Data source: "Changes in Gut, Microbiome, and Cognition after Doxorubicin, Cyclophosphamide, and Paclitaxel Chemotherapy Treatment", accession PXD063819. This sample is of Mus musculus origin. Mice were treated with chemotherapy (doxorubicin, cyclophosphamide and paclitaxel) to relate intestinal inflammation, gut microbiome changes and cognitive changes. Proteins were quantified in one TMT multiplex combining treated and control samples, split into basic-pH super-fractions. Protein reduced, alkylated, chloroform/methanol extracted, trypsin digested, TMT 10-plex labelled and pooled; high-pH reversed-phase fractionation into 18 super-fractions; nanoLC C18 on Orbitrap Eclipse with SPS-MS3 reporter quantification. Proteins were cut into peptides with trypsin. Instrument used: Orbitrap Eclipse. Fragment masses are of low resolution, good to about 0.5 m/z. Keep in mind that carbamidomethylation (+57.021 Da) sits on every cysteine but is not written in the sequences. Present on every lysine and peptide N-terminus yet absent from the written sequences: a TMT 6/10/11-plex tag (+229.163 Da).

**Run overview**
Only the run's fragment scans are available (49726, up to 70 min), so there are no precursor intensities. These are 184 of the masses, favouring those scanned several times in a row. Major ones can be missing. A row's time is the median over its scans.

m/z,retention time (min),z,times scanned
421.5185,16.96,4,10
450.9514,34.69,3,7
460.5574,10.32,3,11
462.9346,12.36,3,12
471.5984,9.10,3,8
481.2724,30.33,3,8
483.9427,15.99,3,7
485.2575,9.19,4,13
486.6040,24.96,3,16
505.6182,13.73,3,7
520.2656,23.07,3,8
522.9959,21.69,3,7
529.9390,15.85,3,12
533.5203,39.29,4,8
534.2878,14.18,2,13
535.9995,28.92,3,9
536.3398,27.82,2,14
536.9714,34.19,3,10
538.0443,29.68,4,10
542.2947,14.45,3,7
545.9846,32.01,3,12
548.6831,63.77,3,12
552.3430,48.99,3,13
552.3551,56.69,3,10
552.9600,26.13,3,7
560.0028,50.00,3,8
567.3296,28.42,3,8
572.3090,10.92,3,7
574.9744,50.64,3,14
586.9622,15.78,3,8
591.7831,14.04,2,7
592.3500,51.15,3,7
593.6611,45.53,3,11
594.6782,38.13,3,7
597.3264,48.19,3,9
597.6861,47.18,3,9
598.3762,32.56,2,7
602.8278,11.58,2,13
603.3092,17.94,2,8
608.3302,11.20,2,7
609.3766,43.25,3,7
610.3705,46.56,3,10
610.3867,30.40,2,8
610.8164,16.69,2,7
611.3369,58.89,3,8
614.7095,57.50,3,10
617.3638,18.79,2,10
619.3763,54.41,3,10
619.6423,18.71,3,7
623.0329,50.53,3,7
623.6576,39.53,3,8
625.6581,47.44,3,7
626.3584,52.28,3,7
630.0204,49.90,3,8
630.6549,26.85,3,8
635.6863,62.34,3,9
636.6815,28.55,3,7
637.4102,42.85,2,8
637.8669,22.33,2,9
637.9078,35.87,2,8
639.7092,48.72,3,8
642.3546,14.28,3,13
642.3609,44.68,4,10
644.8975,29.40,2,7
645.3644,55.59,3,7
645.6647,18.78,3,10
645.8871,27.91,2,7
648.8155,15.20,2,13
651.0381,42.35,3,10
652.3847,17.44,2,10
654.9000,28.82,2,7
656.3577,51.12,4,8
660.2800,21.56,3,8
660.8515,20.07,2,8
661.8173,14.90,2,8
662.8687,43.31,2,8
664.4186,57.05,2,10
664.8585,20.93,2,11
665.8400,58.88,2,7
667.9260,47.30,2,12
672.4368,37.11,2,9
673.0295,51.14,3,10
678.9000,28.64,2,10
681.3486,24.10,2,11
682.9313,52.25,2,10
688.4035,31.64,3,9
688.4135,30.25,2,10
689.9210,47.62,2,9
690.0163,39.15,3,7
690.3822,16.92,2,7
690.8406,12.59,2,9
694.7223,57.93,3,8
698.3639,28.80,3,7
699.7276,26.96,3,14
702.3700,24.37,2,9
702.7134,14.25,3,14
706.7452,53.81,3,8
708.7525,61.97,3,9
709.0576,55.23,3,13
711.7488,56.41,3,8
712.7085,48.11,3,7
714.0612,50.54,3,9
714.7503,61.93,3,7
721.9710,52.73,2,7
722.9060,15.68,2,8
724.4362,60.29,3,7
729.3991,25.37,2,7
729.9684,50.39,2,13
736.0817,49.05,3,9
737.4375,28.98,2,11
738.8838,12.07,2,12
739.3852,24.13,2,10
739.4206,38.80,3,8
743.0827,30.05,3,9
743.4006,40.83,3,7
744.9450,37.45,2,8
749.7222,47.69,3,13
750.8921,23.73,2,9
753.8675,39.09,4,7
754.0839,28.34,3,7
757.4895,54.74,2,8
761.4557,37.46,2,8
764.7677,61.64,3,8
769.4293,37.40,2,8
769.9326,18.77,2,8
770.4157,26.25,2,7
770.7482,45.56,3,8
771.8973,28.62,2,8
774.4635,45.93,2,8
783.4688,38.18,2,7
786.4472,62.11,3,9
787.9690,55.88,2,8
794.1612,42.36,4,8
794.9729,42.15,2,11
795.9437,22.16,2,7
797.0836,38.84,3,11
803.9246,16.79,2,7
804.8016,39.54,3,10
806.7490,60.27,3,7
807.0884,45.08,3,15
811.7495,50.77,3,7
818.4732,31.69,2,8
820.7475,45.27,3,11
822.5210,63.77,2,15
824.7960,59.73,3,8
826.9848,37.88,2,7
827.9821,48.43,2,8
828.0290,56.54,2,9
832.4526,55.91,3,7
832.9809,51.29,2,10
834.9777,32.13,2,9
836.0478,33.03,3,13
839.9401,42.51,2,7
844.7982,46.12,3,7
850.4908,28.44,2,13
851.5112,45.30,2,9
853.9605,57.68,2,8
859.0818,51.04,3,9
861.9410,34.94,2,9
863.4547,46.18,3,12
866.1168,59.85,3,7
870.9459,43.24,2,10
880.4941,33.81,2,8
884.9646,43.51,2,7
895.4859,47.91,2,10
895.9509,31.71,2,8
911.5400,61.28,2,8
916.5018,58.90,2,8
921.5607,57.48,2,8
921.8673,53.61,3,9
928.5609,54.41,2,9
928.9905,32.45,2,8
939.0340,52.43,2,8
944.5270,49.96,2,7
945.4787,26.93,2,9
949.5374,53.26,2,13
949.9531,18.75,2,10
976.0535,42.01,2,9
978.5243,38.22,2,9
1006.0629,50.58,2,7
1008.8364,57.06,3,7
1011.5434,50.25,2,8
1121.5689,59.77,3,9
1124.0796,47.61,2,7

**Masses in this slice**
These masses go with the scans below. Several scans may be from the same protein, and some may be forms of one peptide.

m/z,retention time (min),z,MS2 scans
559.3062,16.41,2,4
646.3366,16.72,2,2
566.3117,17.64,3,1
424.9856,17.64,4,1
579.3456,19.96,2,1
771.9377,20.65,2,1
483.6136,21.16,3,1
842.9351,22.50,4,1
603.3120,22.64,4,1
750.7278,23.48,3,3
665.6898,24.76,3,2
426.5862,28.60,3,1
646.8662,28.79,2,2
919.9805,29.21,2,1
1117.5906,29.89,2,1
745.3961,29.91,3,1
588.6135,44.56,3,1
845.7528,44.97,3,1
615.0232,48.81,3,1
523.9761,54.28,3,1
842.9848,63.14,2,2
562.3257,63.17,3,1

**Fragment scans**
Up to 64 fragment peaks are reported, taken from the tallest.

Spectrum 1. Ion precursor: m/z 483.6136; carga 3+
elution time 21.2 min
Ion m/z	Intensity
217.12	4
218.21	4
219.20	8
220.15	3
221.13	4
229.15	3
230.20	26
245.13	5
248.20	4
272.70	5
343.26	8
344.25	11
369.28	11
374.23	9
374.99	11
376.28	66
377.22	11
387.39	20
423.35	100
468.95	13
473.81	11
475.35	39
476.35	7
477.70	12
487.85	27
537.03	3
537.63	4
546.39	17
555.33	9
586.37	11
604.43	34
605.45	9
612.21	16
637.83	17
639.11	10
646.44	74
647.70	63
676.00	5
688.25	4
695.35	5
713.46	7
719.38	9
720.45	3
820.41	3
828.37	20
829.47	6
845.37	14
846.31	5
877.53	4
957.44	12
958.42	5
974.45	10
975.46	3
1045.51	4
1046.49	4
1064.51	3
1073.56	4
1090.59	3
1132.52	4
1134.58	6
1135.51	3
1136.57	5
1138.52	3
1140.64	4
Explained peaks:
y1 376.28
y2 475.35
y3 604.43
y4 719.38
y5 820.41
y6 877.53
b5 845.37
b5++ 423.35
b6 974.45
b6++ 487.85
b7 1073.56
y3-H2O 586.37
b2-NH3 555.33
b6-NH3 957.44
prec-H2O+++ 477.70
y1 iso1 377.22
y2 iso1 476.35
y3 iso1 605.45
y4 iso1 720.45
b5 iso1 846.31
b6-NH3 iso1 958.42
b6 iso1 975.46
What it could be:
- RWGTDEVK	secure
Protein: Annexin A4 (Anxa4, P97429)

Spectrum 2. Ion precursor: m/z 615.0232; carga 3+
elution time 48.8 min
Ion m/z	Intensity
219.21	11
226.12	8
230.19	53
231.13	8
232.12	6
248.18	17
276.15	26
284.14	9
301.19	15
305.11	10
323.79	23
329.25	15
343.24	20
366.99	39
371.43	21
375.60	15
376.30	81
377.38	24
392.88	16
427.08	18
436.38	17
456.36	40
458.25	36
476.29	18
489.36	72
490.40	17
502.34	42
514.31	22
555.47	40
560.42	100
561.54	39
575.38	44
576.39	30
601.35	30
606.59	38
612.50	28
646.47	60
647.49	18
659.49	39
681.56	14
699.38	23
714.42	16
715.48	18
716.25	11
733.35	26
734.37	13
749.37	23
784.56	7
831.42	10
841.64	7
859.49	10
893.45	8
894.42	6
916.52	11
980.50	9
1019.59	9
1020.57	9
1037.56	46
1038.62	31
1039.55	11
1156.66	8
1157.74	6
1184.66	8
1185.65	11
Explained peaks:
y1 376.30
y2 489.36
y3 560.42
y4 659.49
b1 329.25
b2 476.29
b3 575.38
b4 646.47
b5 733.35
b6 893.45
b7 980.50
b8 1037.56
b9 1184.66
b5-H2O 715.48
a1 301.19
y1 iso1 377.38
y2 iso1 490.40
y3 iso1 561.54
b4 iso1 647.49
b8 iso1 1038.62
What it could be:
- VFVASCSGFVAIK	secure
Protein: SH3 domain-binding glutamic acid-rich-like protein 2 (Sh3bgrl2, Q8BG73)

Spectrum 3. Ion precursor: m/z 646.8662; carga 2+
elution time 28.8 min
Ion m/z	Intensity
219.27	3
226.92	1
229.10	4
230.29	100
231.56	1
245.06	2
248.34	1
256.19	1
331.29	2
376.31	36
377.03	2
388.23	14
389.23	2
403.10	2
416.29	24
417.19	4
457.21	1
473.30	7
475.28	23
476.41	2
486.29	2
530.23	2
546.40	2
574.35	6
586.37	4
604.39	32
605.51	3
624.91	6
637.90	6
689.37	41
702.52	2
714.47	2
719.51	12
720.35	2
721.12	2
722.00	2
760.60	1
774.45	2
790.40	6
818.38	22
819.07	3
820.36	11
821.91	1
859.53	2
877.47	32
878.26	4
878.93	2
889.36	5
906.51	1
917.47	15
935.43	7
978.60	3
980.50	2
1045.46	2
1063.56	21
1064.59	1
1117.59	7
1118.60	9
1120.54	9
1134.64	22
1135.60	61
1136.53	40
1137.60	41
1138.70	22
Compared with scan 1, this peptide measures about 156.10 Da lighter. Shared peaks include scan 1's y1, y2, y3, y4, y5 and y6. Moved by the same mass: scan 1's b5 to 689.37 (b4 here), b6 to 818.38 (b5 here), b7 to 917.47 (b6 here).
Explained peaks:
y1 376.31
y2 475.28
y3 604.39
y4 719.51
y5 820.36
y6 877.47
b1 416.29
b2 473.30
b3 574.35
b4 689.37
b5 818.38
b6 917.47
y3-H2O 586.37
a1 388.23
a3 546.40
a5 790.40
prec-H2O++ 637.90
b1 iso1 417.19
y2 iso1 476.41
y3 iso1 605.51
y4 iso1 720.35
What it could be:
- WGTDEVK	secure
Protein: Annexin A4 (Anxa4, P97429)

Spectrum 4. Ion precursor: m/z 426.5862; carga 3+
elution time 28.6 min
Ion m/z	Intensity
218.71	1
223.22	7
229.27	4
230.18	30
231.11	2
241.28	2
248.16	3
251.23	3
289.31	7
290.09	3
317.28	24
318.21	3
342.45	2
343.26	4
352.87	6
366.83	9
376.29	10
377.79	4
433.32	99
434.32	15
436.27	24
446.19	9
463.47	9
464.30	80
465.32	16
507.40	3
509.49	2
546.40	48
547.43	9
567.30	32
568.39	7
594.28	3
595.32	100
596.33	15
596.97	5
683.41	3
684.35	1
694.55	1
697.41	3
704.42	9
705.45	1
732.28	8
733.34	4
Explained peaks:
y1 376.29
y2 433.32
y3 546.40
y4 683.41
y4++ 342.45
b1 317.28
b2 464.30
b3 595.32
b4 732.28
b4++ 366.83
b2-H2O 446.19
a1 289.31
a2 436.27
a3 567.30
a4 704.42
y2 iso1 434.32
b2 iso1 465.32
y3 iso1 547.43
b3 iso1 596.33
y4 iso1 684.35
b4 iso1 733.34
What it could be:
- SFMHIGK	secure
Protein: GDP-mannose 4,6 dehydratase (Gmds, Q8K0C9)

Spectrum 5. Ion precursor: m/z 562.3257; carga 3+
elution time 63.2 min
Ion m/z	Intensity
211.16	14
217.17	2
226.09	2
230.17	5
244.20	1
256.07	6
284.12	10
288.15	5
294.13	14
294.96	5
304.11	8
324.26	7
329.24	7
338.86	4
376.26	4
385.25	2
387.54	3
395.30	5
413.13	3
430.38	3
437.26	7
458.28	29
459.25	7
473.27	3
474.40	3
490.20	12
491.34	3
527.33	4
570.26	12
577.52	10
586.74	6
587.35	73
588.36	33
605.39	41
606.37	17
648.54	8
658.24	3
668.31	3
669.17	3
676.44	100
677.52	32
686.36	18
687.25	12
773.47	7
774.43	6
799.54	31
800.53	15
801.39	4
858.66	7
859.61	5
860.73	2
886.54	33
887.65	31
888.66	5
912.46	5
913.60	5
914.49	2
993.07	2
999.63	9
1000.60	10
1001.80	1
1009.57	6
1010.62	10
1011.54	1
Explained peaks:
y2 304.11
y3 490.20
y4 587.35
y4++ 294.13
y5 686.36
y6 799.54
y7 912.46
y8 1009.57
b1 329.24
b2 458.28
b3 605.39
b4 676.44
b5 773.47
b6 886.54
b7 999.63
y3-NH3 473.27
y4-NH3 570.26
y5-H2O 668.31
a2 430.38
a3 577.52
b2 iso1 459.25
y4 iso1 588.36
b3 iso1 606.37
b4 iso1 677.52
y6 iso1 800.53
What it could be:
- VEFAPLLVPWER	secure
Protein: 2-acylglycerol O-acyltransferase 2 (Mogat2, Q80W94)

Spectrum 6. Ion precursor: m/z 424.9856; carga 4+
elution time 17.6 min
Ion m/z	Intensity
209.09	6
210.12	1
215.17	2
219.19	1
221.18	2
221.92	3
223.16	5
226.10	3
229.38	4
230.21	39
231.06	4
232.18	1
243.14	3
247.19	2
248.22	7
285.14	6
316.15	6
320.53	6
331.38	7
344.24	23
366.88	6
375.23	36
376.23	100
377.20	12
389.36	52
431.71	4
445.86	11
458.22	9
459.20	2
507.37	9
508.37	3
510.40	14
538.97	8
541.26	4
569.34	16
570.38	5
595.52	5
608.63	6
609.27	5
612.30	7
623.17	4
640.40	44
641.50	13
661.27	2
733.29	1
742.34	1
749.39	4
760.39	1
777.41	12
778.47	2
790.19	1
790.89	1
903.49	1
Explained peaks:
y1 376.23
y2 507.37
b1 344.24
b3 569.34
b4 640.40
b5 777.41
b5++ 389.36
b6++ 445.86
b7++ 510.40
b8++ 538.97
a1 316.15
a3 541.26
y1 iso1 377.20
y2 iso1 508.37
b3 iso1 570.38
b4 iso1 641.50
b5 iso1 778.47
What it could be:
- NPQAHIEGNMK	secure
Protein: GDP-mannose 4,6 dehydratase (Gmds, Q8K0C9)

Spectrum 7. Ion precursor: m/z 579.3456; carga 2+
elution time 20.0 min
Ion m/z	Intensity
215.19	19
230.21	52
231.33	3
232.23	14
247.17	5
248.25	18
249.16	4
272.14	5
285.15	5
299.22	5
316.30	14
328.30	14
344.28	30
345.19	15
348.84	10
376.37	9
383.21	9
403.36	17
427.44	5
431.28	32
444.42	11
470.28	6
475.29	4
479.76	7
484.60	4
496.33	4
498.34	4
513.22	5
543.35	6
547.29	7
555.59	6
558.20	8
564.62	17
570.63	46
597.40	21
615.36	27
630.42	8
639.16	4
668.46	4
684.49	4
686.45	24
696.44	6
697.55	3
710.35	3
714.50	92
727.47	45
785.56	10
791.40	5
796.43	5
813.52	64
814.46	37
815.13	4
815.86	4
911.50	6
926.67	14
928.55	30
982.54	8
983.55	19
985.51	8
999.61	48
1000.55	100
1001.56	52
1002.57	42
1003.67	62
Explained peaks:
y2 232.23
y4 444.42
y5 543.35
y6 630.42
y7 727.47
y8 814.46
b1 344.28
b2 431.28
b4 615.36
b5 714.50
b6 813.52
b7 926.67
b8 983.55
y2-NH3 215.19
y3-NH3 328.30
b4-H2O 597.40
b5-H2O 696.44
a1 316.30
a2 403.36
a5 686.45
prec-H2O++ 570.63
What it could be:
- NSPSVVIGR	secure
Protein: Lipoyl amidotransferase LIPT1, mitochondrial (Lipt1, Q8VCM4)

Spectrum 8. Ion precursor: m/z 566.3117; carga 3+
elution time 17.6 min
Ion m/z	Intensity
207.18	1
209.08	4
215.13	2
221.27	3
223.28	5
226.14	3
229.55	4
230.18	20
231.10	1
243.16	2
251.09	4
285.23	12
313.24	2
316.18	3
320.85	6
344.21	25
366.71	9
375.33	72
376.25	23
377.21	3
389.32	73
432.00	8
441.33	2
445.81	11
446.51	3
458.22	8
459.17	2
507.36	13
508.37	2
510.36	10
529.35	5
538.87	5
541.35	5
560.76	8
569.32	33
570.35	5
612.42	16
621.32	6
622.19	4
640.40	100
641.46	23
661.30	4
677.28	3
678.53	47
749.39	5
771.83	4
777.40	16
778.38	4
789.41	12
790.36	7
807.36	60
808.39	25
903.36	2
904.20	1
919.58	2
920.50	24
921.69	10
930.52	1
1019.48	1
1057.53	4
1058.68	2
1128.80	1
Same neutral mass as scan 6, at another charge and at about the same time. Shared peaks include that scan's b4, b5, b5++, b6++, b7++, b8++, y1 and y2.
Explained peaks:
y1 376.25
y2 507.36
y3 621.32
y4 678.53
y5 807.36
y6 920.50
y7 1057.53
y7++ 529.35
y10++ 677.28
b1 344.21
b2 441.33
b3 569.32
b3++ 285.23
b4 640.40
b5 777.40
b5++ 389.32
b6++ 445.81
b7 1019.48
b7++ 510.36
b8++ 538.87
y5-H2O 789.41
a1 316.18
a3 541.35
a4 612.42
y1 iso1 377.21
y2 iso1 508.37
b3 iso1 570.35
b4 iso1 641.46
b5 iso1 778.38
y5 iso1 808.39
y6 iso1 921.69
y7 iso1 1058.68
What it could be:
- NPQAHIEGNMK	secure
Protein: GDP-mannose 4,6 dehydratase (Gmds, Q8K0C9)

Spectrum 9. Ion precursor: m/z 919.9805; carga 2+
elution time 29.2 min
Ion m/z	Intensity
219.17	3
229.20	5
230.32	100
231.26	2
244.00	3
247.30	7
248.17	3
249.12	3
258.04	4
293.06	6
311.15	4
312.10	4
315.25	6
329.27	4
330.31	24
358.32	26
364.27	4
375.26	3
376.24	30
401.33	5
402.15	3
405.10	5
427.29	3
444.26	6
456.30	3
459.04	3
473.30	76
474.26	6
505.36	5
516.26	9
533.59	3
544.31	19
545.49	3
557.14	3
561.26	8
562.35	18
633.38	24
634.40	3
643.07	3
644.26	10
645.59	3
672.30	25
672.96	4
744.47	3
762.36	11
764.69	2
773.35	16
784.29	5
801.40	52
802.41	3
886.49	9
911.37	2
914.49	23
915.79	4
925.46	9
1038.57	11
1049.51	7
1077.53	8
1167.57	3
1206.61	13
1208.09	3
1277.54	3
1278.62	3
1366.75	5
Explained peaks:
y1 376.24
y2 505.36
y3 562.35
y4 633.38
y5 762.36
y6 925.46
y7 1038.57
y8 1167.57
y10 1366.75
b2 473.30
b3 544.31
b4 672.30
b5 801.40
b6 914.49
b7 1077.53
b8 1206.61
b9 1277.54
y5-H2O 744.47
y9-NH3 1278.62
b2-NH3 456.30
b5-NH3 784.29
a1 330.31
a3 516.26
a4 644.26
a5 773.35
a6 886.49
a7 1049.51
b1 or y1-H2O 358.32
b2 iso1 474.26
b3 iso1 545.49
y4 iso1 634.40
b5 iso1 802.41
What it could be:
- QDAQELYEAGEK	secure
Protein: Annexin A4 (Anxa4, P97429)

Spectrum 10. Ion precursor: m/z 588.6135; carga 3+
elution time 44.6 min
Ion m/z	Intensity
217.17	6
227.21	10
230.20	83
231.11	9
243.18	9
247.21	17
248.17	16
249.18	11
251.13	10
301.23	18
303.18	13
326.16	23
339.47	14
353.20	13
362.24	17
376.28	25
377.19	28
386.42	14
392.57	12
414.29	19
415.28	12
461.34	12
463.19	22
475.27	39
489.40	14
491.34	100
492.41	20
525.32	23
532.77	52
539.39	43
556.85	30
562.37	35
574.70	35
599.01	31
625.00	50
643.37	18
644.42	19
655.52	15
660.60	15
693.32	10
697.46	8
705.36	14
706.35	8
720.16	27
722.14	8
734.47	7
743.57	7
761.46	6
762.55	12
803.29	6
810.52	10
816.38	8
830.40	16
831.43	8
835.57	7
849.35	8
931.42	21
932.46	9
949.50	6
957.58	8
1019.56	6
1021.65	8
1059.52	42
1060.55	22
Explained peaks:
y2 326.16
y5 705.36
y5++ 353.20
y8++ 539.39
b1 377.19
b2 491.34
b5 816.38
b6 931.42
b7 1059.52
b8++ 599.01
b9++ 655.52
b10++ 720.16
a2 463.19
a3 562.37
b2 iso1 492.41
y5 iso1 706.35
b6 iso1 932.46
b7 iso1 1060.55
What it could be:
- FNVPEDQHLEFC	secure
Protein: 2-acylglycerol O-acyltransferase 2 (Mogat2, Q80W94)

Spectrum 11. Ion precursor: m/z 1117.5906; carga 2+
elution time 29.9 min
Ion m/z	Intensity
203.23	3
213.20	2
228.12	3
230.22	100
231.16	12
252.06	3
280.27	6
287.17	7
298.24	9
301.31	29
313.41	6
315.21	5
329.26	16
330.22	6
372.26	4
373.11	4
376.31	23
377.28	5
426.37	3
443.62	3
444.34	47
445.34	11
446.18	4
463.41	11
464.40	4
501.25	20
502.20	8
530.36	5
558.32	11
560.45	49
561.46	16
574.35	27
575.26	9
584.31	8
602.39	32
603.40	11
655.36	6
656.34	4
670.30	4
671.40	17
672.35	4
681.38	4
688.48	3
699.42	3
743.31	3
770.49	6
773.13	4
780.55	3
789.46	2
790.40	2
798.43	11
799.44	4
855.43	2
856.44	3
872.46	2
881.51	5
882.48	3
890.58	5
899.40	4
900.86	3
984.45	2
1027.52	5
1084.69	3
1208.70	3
Explained peaks:
y1 376.31
y2 463.41
y3 560.45
y4 688.48
y5 789.46
y6 890.58
b1 329.26
b2 444.34
b3 501.25
b4 602.39
b5 699.42
b6 798.43
b7 899.40
b8 1027.52
b9 1084.69
y6-H2O 872.46
b2-H2O 426.37
b4-H2O 584.31
b5-H2O 681.38
b6-H2O 780.55
b7-H2O 881.51
a1 301.31
a4 574.35
a6 770.49
a5 or y4-NH3 671.40
y1 iso1 377.28
y2 iso1 464.40
b3 iso1 502.20
y3 iso1 561.46
b4 iso1 603.40
b6 iso1 799.44
What it could be:
- VDGTPVTQGMETTQPSK	secure
Protein: Anti-human Langerin 2G3 lambda chain (G0YP42)

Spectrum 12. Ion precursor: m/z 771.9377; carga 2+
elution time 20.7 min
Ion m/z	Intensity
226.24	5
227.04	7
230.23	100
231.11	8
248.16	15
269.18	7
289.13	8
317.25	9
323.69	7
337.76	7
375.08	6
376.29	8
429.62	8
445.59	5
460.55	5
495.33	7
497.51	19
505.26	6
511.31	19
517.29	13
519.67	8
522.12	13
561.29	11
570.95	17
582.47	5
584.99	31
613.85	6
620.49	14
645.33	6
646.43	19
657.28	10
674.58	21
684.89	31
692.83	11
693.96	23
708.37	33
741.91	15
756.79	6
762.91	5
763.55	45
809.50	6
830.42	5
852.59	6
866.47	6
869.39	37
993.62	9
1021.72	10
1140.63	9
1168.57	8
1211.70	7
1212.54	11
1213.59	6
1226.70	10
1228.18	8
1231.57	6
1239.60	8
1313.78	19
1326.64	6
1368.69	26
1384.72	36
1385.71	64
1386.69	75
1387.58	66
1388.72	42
Explained peaks:
y3 375.08
y4 522.12
y7 869.39
y8 1226.70
y8++ 613.85
b1 317.25
b2 674.58
b5 1021.72
b5++ 511.31
b6 1168.57
b6++ 584.99
b7 1239.60
b7++ 620.49
b8 1368.69
y4-NH3 505.26
b2-NH3 657.28
a1 289.13
a2 646.43
a4 830.42
a5 993.62
a6 1140.63
a7 1211.70
b8++ or y5 684.89
prec-H2O++ 762.91
What it could be:
- SKPSYFAER	secure
Protein: Annexin A4 (Anxa4, P97429)

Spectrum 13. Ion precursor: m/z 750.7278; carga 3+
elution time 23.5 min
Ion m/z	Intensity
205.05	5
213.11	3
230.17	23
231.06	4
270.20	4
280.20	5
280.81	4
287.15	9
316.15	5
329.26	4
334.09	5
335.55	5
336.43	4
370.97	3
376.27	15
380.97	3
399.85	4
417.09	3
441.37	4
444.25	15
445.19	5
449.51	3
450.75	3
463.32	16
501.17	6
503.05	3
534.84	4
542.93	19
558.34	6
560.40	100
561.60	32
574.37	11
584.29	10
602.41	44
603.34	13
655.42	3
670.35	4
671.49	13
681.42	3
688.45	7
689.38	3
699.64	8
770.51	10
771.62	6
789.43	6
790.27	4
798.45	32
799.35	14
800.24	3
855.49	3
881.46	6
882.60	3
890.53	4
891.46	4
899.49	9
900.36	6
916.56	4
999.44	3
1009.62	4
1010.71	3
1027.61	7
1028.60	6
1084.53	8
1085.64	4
Compared with scan 11, the neutral mass is about 15.99 Da heavier. The peaks in common include scan 11's b8, b9, y1, y2, y3, y4, y5 and y6.
Explained peaks:
y1 376.27
y2 463.32
y3 560.40
y4 688.45
y5 789.43
y6 890.53
b1 329.26
b2 444.25
b4 602.41
b6 798.45
b7 899.49
b8 1027.61
b9 1084.53
b9++ 542.93
b7-H2O 881.46
a4 574.37
a6 770.51
b4-H2O or y8++ 584.29
b2 iso1 445.19
b4 iso1 603.34
y4 iso1 689.38
y5 iso1 790.27
b6 iso1 799.35
b7-H2O iso1 882.60
b7 iso1 900.36
b8 iso1 1028.60
b9 iso1 1085.64
What it could be:
- VDGTPVTQGM[+15.9949]ETTQPSK	secure
Protein: Anti-human Langerin 2G3 lambda chain (G0YP42)

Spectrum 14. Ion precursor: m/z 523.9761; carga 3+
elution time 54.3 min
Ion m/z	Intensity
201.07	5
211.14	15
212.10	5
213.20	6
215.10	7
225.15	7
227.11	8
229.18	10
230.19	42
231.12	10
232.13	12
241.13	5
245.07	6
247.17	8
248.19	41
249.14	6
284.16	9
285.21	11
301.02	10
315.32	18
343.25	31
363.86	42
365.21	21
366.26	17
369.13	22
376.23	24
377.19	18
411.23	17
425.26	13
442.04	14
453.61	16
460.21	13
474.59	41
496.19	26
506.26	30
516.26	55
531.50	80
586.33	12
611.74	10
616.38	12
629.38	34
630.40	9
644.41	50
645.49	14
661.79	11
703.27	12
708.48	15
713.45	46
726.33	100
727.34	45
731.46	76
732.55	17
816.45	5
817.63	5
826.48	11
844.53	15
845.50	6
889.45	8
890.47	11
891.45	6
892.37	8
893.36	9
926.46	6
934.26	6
Explained peaks:
y2 232.13
y3 369.13
y4 516.26
y5 629.38
y6 726.33
y6++ 363.86
y8 926.46
b1 343.25
b4 644.41
b5 731.46
b6 844.53
y2-NH3 215.10
b5-H2O 713.45
b6-H2O 826.48
a4 616.38
y5++ or a1 315.32
y5 iso1 630.40
b4 iso1 645.49
y6 iso1 727.34
b5 iso1 732.55
b6 iso1 845.50
What it could be:
- IMGISLPLFHGR	secure
Protein: 2-acylglycerol O-acyltransferase 2 (Mogat2, Q80W94)

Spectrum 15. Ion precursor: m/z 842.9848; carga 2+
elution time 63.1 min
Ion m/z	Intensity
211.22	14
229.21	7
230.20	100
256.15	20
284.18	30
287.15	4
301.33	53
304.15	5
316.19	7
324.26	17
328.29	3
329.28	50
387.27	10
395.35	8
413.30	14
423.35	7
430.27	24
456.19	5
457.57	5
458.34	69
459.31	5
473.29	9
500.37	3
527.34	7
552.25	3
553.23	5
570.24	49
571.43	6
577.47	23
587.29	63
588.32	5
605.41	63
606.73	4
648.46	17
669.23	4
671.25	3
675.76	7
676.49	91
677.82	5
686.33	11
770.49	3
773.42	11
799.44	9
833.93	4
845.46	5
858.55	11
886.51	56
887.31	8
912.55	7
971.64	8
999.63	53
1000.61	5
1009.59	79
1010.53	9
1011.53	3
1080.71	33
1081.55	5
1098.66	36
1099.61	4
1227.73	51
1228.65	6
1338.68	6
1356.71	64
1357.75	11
Same neutral mass as scan 5, at another charge and at about the same time. The peaks in common include scan 5's b6, b7, y2, y4, y5, y6, y7 and y8.
Explained peaks:
y2 304.15
y4 587.29
y5 686.33
y6 799.44
y7 912.55
y8 1009.59
y9 1080.71
y10 1227.73
y11 1356.71
b1 329.28
b2 458.34
b3 605.41
b4 676.49
b5 773.42
b6 886.51
b7 999.63
b8 1098.66
y2-NH3 287.15
y3-NH3 473.29
y11-H2O 1338.68
a1 301.33
a2 430.27
a3 577.47
a4 648.46
a6 858.55
a7 971.64
prec-H2O++ 833.93
b2 iso1 459.31
b7 iso1 1000.61
y8 iso1 1010.53
y9 iso1 1081.55
b8 iso1 1099.61
y10 iso1 1228.65
y11 iso1 1357.75
What it could be:
- VEFAPLLVPWER	secure
Protein: 2-acylglycerol O-acyltransferase 2 (Mogat2, Q80W94)

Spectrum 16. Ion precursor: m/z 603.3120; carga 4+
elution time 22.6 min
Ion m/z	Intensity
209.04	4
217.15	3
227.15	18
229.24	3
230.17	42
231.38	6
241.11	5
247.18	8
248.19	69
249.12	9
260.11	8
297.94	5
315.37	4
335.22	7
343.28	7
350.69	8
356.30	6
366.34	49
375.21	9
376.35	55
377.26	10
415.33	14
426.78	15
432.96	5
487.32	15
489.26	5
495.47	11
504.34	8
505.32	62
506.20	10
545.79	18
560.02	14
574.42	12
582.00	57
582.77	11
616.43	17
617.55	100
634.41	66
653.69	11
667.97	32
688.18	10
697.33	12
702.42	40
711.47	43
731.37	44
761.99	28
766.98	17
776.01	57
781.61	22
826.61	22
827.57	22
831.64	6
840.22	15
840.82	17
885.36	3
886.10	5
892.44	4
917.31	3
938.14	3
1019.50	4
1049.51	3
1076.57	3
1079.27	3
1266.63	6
Explained peaks:
y1 376.35
y2 505.32
y3 634.41
y4 731.37
y4++ 366.34
y7 1076.57
b1 343.28
b2++ 350.69
b3++ 415.33
b5++ 560.02
b6++ 617.55
b7++ 667.97
b9++ 776.01
b10++ 840.82
y2-H2O 487.32
y3-H2O 616.43
b9-H2O++ 766.98
b10-H2O++ 831.64
a1 315.37
b4++ or y6++ 495.47
b8-H2O++ or y10-H2O++ 702.42
y10++ or b8++ 711.47
y1 iso1 377.26
y2 iso1 506.20
What it could be:
- LKECEDTSEEPEEK	secure
Protein: Large neutral amino acids transporter small subunit 4 (Slc43a2, Q8CGA3)

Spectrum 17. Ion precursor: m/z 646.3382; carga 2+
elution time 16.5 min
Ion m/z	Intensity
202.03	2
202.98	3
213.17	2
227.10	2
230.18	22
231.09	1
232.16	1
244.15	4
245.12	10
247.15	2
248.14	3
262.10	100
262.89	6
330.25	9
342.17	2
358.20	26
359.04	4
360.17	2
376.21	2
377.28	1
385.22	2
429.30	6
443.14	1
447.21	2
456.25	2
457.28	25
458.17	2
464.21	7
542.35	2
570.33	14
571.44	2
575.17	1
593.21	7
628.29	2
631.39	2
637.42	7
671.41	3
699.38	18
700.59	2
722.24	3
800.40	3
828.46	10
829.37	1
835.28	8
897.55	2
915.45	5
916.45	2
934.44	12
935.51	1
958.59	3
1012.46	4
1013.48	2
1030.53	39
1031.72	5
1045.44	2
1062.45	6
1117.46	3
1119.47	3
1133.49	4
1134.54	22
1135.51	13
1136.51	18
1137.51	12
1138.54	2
Explained peaks:
y2 262.10
y4 464.21
y5 593.21
y6 722.24
y7 835.28
y8 934.44
b1 358.20
b2 457.28
b3 570.33
b4 699.38
b5 828.46
b6 915.45
b7 1030.53
b8 1117.46
y2-H2O 244.15
y2-NH3 245.12
b7-H2O 1012.46
a1 330.25
a2 429.30
a3 542.35
a4 671.41
a5 800.40
prec-H2O++ 637.42
b2 iso1 458.17
b3 iso1 571.44
b5 iso1 829.37
y8 iso1 935.51
b7 iso1 1031.72
What it could be:
- QVLEESDSR	secure
Protein: Proton-coupled zinc antiporter SLC30A5 (Slc30a5, Q8R4H9)

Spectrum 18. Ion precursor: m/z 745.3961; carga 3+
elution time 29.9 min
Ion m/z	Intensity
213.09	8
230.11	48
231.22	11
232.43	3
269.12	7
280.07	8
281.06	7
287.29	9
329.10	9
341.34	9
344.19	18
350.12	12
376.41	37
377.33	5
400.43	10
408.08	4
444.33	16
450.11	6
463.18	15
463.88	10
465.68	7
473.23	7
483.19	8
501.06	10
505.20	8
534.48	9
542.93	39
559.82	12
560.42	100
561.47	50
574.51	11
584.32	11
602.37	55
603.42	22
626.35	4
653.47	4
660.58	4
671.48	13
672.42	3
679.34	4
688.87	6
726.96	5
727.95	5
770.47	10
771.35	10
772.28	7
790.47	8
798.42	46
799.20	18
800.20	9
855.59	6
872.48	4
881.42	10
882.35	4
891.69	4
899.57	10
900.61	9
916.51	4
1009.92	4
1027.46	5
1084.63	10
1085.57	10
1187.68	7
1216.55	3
The same neutral mass as scan 11, at another charge and at about the same time. Recurring here: that scan's b2, b4, b6, b7, b8, b9, y1 and y3.
Explained peaks:
y1 376.41
y3 560.42
b2 444.33
b4 602.37
b6 798.42
b7 899.57
b8 1027.46
b9 1084.63
b9++ 542.93
y6-H2O 872.48
b4-H2O 584.32
a3 473.23
a6 770.47
y4-NH3 or a5 671.48
y1 iso1 377.33
b4 iso1 603.42
What it could be:
- VDGTPVTQGMETTQPSK	secure
Protein: Anti-human Langerin 2G3 lambda chain (G0YP42)

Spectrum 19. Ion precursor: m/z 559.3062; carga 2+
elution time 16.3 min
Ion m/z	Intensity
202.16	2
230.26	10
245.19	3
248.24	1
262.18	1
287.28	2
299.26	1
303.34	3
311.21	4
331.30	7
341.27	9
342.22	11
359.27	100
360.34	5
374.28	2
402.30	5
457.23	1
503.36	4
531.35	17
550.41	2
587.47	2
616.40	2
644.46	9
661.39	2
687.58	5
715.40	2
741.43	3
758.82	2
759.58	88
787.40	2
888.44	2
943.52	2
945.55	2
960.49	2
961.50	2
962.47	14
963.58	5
Explained peaks:
y2 262.18
y3 359.27
y5 587.47
y7 787.40
b1 331.30
b2 402.30
b3 531.35
b4 644.46
b5 759.58
b7 943.52
y2-NH3 245.19
y3-H2O 341.27
y3-NH3 342.22
b5-H2O 741.43
a1 303.34
a2 374.28
a3 503.36
prec-H2O++ 550.41
y3 iso1 360.34
What it could be:
- TAELDPSR	secure
Protein: 2-acylglycerol O-acyltransferase 2 (Mogat2, Q80W94)

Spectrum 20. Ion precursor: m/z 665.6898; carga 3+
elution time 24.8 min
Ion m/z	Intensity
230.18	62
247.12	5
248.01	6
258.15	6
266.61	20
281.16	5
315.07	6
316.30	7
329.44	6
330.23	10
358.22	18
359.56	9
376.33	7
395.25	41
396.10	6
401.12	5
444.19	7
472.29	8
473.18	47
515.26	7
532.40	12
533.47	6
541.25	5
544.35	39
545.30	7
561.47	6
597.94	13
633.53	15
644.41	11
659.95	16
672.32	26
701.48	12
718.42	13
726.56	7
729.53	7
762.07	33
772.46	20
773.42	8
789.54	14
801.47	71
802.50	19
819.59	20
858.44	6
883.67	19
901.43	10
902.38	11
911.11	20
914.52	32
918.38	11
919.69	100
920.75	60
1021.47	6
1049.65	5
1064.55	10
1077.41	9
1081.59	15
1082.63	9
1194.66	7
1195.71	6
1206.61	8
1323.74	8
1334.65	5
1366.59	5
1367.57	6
Relative to scan 9, the neutral mass is about 156.10 Da heavier. Recurring here: that scan's b2, b3, b4, b5, b6, b7 and b8. Moved by the same mass: scan 9's y1 to 532.40 (y2 here), y3 to 718.42 (y4 here), y4 to 789.54 (y5 here), y6 to 1081.59 (y7 here), y7 to 1194.66 (y8 here).
Explained peaks:
y2 532.40
y4 718.42
y5 789.54
y5++ 395.25
y7 1081.59
y8 1194.66
y8++ 597.94
y9 1323.74
y10++ 726.56
y11++ 762.07
y12++ 819.59
b1 358.22
b2 473.18
b3 544.35
b4 672.32
b5 801.47
b6 914.52
b7 1077.41
b8 1206.61
b10 1334.65
b12++ 911.11
y4-NH3 701.48
y5-NH3 772.46
y7-NH3 1064.55
a1 330.23
y3-NH3 or a4 644.41
prec-H2O+++ 659.95
b3 iso1 545.30
b5 iso1 802.50
y7 iso1 1082.63
y8 iso1 1195.71
What it could be:
- QDAQELYEAGEKR	secure
Protein: Annexin A4 (Anxa4, P97429)

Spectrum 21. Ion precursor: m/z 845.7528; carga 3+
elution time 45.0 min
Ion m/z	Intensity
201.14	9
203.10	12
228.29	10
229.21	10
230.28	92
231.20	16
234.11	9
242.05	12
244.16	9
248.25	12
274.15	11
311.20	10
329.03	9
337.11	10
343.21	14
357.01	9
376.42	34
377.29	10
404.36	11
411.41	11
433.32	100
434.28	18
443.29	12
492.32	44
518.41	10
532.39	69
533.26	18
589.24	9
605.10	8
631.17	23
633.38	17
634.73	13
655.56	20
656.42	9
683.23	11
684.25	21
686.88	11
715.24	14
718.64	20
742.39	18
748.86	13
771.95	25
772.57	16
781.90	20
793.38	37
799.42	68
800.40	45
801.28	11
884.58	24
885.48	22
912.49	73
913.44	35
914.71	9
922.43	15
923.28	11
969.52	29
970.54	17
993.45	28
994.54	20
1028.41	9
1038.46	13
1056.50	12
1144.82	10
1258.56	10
Explained peaks:
y1 376.42
y2 433.32
y3 532.39
y4 633.38
y5 793.38
y6 922.43
y7 993.45
b2 492.32
b4 742.39
b5 799.42
b6 912.49
b7 969.52
b8 1056.50
b10 1258.56
b13++ 771.95
y2 iso1 434.28
y3 iso1 533.26
b5 iso1 800.40
b6 iso1 913.44
y6 iso1 923.28
b7 iso1 970.54
y7 iso1 994.54
What it could be:
- FDYSGIGSSDGNLAECTVGK	secure
Protein: Palmitoyl-protein thioesterase ABHD10, mitochondrial (Abhd10, Q6PE15)

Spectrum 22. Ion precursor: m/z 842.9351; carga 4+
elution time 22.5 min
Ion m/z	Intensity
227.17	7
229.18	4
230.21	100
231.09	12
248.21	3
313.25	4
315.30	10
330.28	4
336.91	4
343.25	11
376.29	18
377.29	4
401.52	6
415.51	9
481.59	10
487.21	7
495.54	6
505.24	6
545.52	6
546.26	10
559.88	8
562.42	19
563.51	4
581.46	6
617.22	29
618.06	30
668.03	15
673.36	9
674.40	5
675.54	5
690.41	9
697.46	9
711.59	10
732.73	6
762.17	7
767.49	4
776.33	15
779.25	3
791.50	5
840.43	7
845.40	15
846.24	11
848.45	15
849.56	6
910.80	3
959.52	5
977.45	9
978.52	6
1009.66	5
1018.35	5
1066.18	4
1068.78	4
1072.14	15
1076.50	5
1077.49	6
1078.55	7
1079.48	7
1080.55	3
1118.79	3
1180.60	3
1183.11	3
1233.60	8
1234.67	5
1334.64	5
Relative to scan 16, this peptide measures about 958.49 Da heavier. The peaks in common include scan 16's b1, b3++, b5++, b6++, b9++, b10++, y1 and y2. Moved by the same mass, divided by the ion's charge: that scan's y4++ to 845.40 (y11++ here).
Explained peaks:
y1 376.29
y2 505.24
y3 562.42
y4 690.41
y5 791.50
y6 848.45
y7 977.45
y11++ 845.40
y15++ 1068.78
b1 343.25
b3++ 415.51
b5++ 559.88
b6 1233.60
b6++ 617.22
b8++ 711.59
b9++ 776.33
b10++ 840.43
y2-H2O 487.21
y4-NH3 673.36
y7-H2O 959.52
a1 315.30
b7++ or y8++ 668.03
y1 iso1 377.29
y3 iso1 563.51
y4-NH3 iso1 674.40
y6 iso1 849.56
y7 iso1 978.52
b6 iso1 1234.67
What it could be:
- LKECEDTSEEPEEKEGTQGEK	secure
Protein: Large neutral amino acids transporter small subunit 4 (Slc43a2, Q8CGA3)

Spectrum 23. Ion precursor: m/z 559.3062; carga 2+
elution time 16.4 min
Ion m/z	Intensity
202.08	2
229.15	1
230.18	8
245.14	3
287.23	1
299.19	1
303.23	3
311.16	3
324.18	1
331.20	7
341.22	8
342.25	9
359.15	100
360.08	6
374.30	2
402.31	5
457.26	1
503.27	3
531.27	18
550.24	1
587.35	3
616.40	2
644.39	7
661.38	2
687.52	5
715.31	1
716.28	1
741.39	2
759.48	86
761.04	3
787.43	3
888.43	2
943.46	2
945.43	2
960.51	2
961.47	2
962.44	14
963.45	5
Same precursor as scan 19 and at about the same time. Recurring here: that scan's b1, b2, b3, b4, b5, y3, y5 and y7.
Explained peaks:
y3 359.15
y5 587.35
y7 787.43
b1 331.20
b2 402.31
b3 531.27
b4 644.39
b5 759.48
y2-NH3 245.14
y3-H2O 341.22
y3-NH3 342.25
b5-H2O 741.39
a1 303.23
a2 374.30
a3 503.27
y3 iso1 360.08
What it could be:
- TAELDPSR	secure
Protein: 2-acylglycerol O-acyltransferase 2 (Mogat2, Q80W94)

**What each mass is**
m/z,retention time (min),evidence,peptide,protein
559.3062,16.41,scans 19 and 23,TAELDPSR,Mogat2
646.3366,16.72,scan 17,QVLEESDSR,Slc30a5
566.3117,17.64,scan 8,NPQAHIEGNMK,Gmds
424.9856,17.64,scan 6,NPQAHIEGNMK,Gmds
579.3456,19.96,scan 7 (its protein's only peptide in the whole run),NSPSVVIGR,Lipt1 (rests on one peptide)
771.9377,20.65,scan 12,SKPSYFAER,Anxa4
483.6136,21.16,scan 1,RWGTDEVK,Anxa4
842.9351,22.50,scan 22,LKECEDTSEEPEEKEGTQGEK,Slc43a2
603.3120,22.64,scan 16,LKECEDTSEEPEEK,Slc43a2
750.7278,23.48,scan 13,VDGTPVTQGM[+15.9949]ETTQPSK,Anti-human Langerin 2G3 lambda chain (G0YP42)
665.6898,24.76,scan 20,QDAQELYEAGEKR,Anxa4
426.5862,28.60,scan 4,SFMHIGK,Gmds
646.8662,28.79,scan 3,WGTDEVK,Anxa4
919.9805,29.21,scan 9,QDAQELYEAGEK,Anxa4
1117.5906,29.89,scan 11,VDGTPVTQGMETTQPSK,Anti-human Langerin 2G3 lambda chain (G0YP42)
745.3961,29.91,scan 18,VDGTPVTQGMETTQPSK,Anti-human Langerin 2G3 lambda chain (G0YP42)
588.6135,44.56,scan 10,FNVPEDQHLEFC,Mogat2
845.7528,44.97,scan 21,FDYSGIGSSDGNLAECTVGK,Abhd10
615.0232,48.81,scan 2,VFVASCSGFVAIK,Sh3bgrl2
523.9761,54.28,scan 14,IMGISLPLFHGR,Mogat2
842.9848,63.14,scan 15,VEFAPLLVPWER,Mogat2
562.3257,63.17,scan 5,VEFAPLLVPWER,Mogat2

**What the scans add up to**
- Scans 1, 3, 9, 12 and 20: 5 peptides of Annexin A4 (Anxa4, P97429). These scans cover residues 173-192 and 245-253 of its 319 residues.
- Scans 4, 6 and 8: 2 peptides of GDP-mannose 4,6 dehydratase (Gmds, Q8K0C9). These scans cover residues 71-81 and 288-294 of its 372 residues.
- Scans 5, 10, 14, 15, 19 and 23: 4 peptides of 2-acylglycerol O-acyltransferase 2 (Mogat2, Q80W94). These scans cover residues 2-13, 94-101, 253-264 and 323-334 of its 334 residues.
- Scans 16 and 22: 2 peptides of Large neutral amino acids transporter small subunit 4 (Slc43a2, Q8CGA3). These scans cover residues 389-409 of its 568 residues.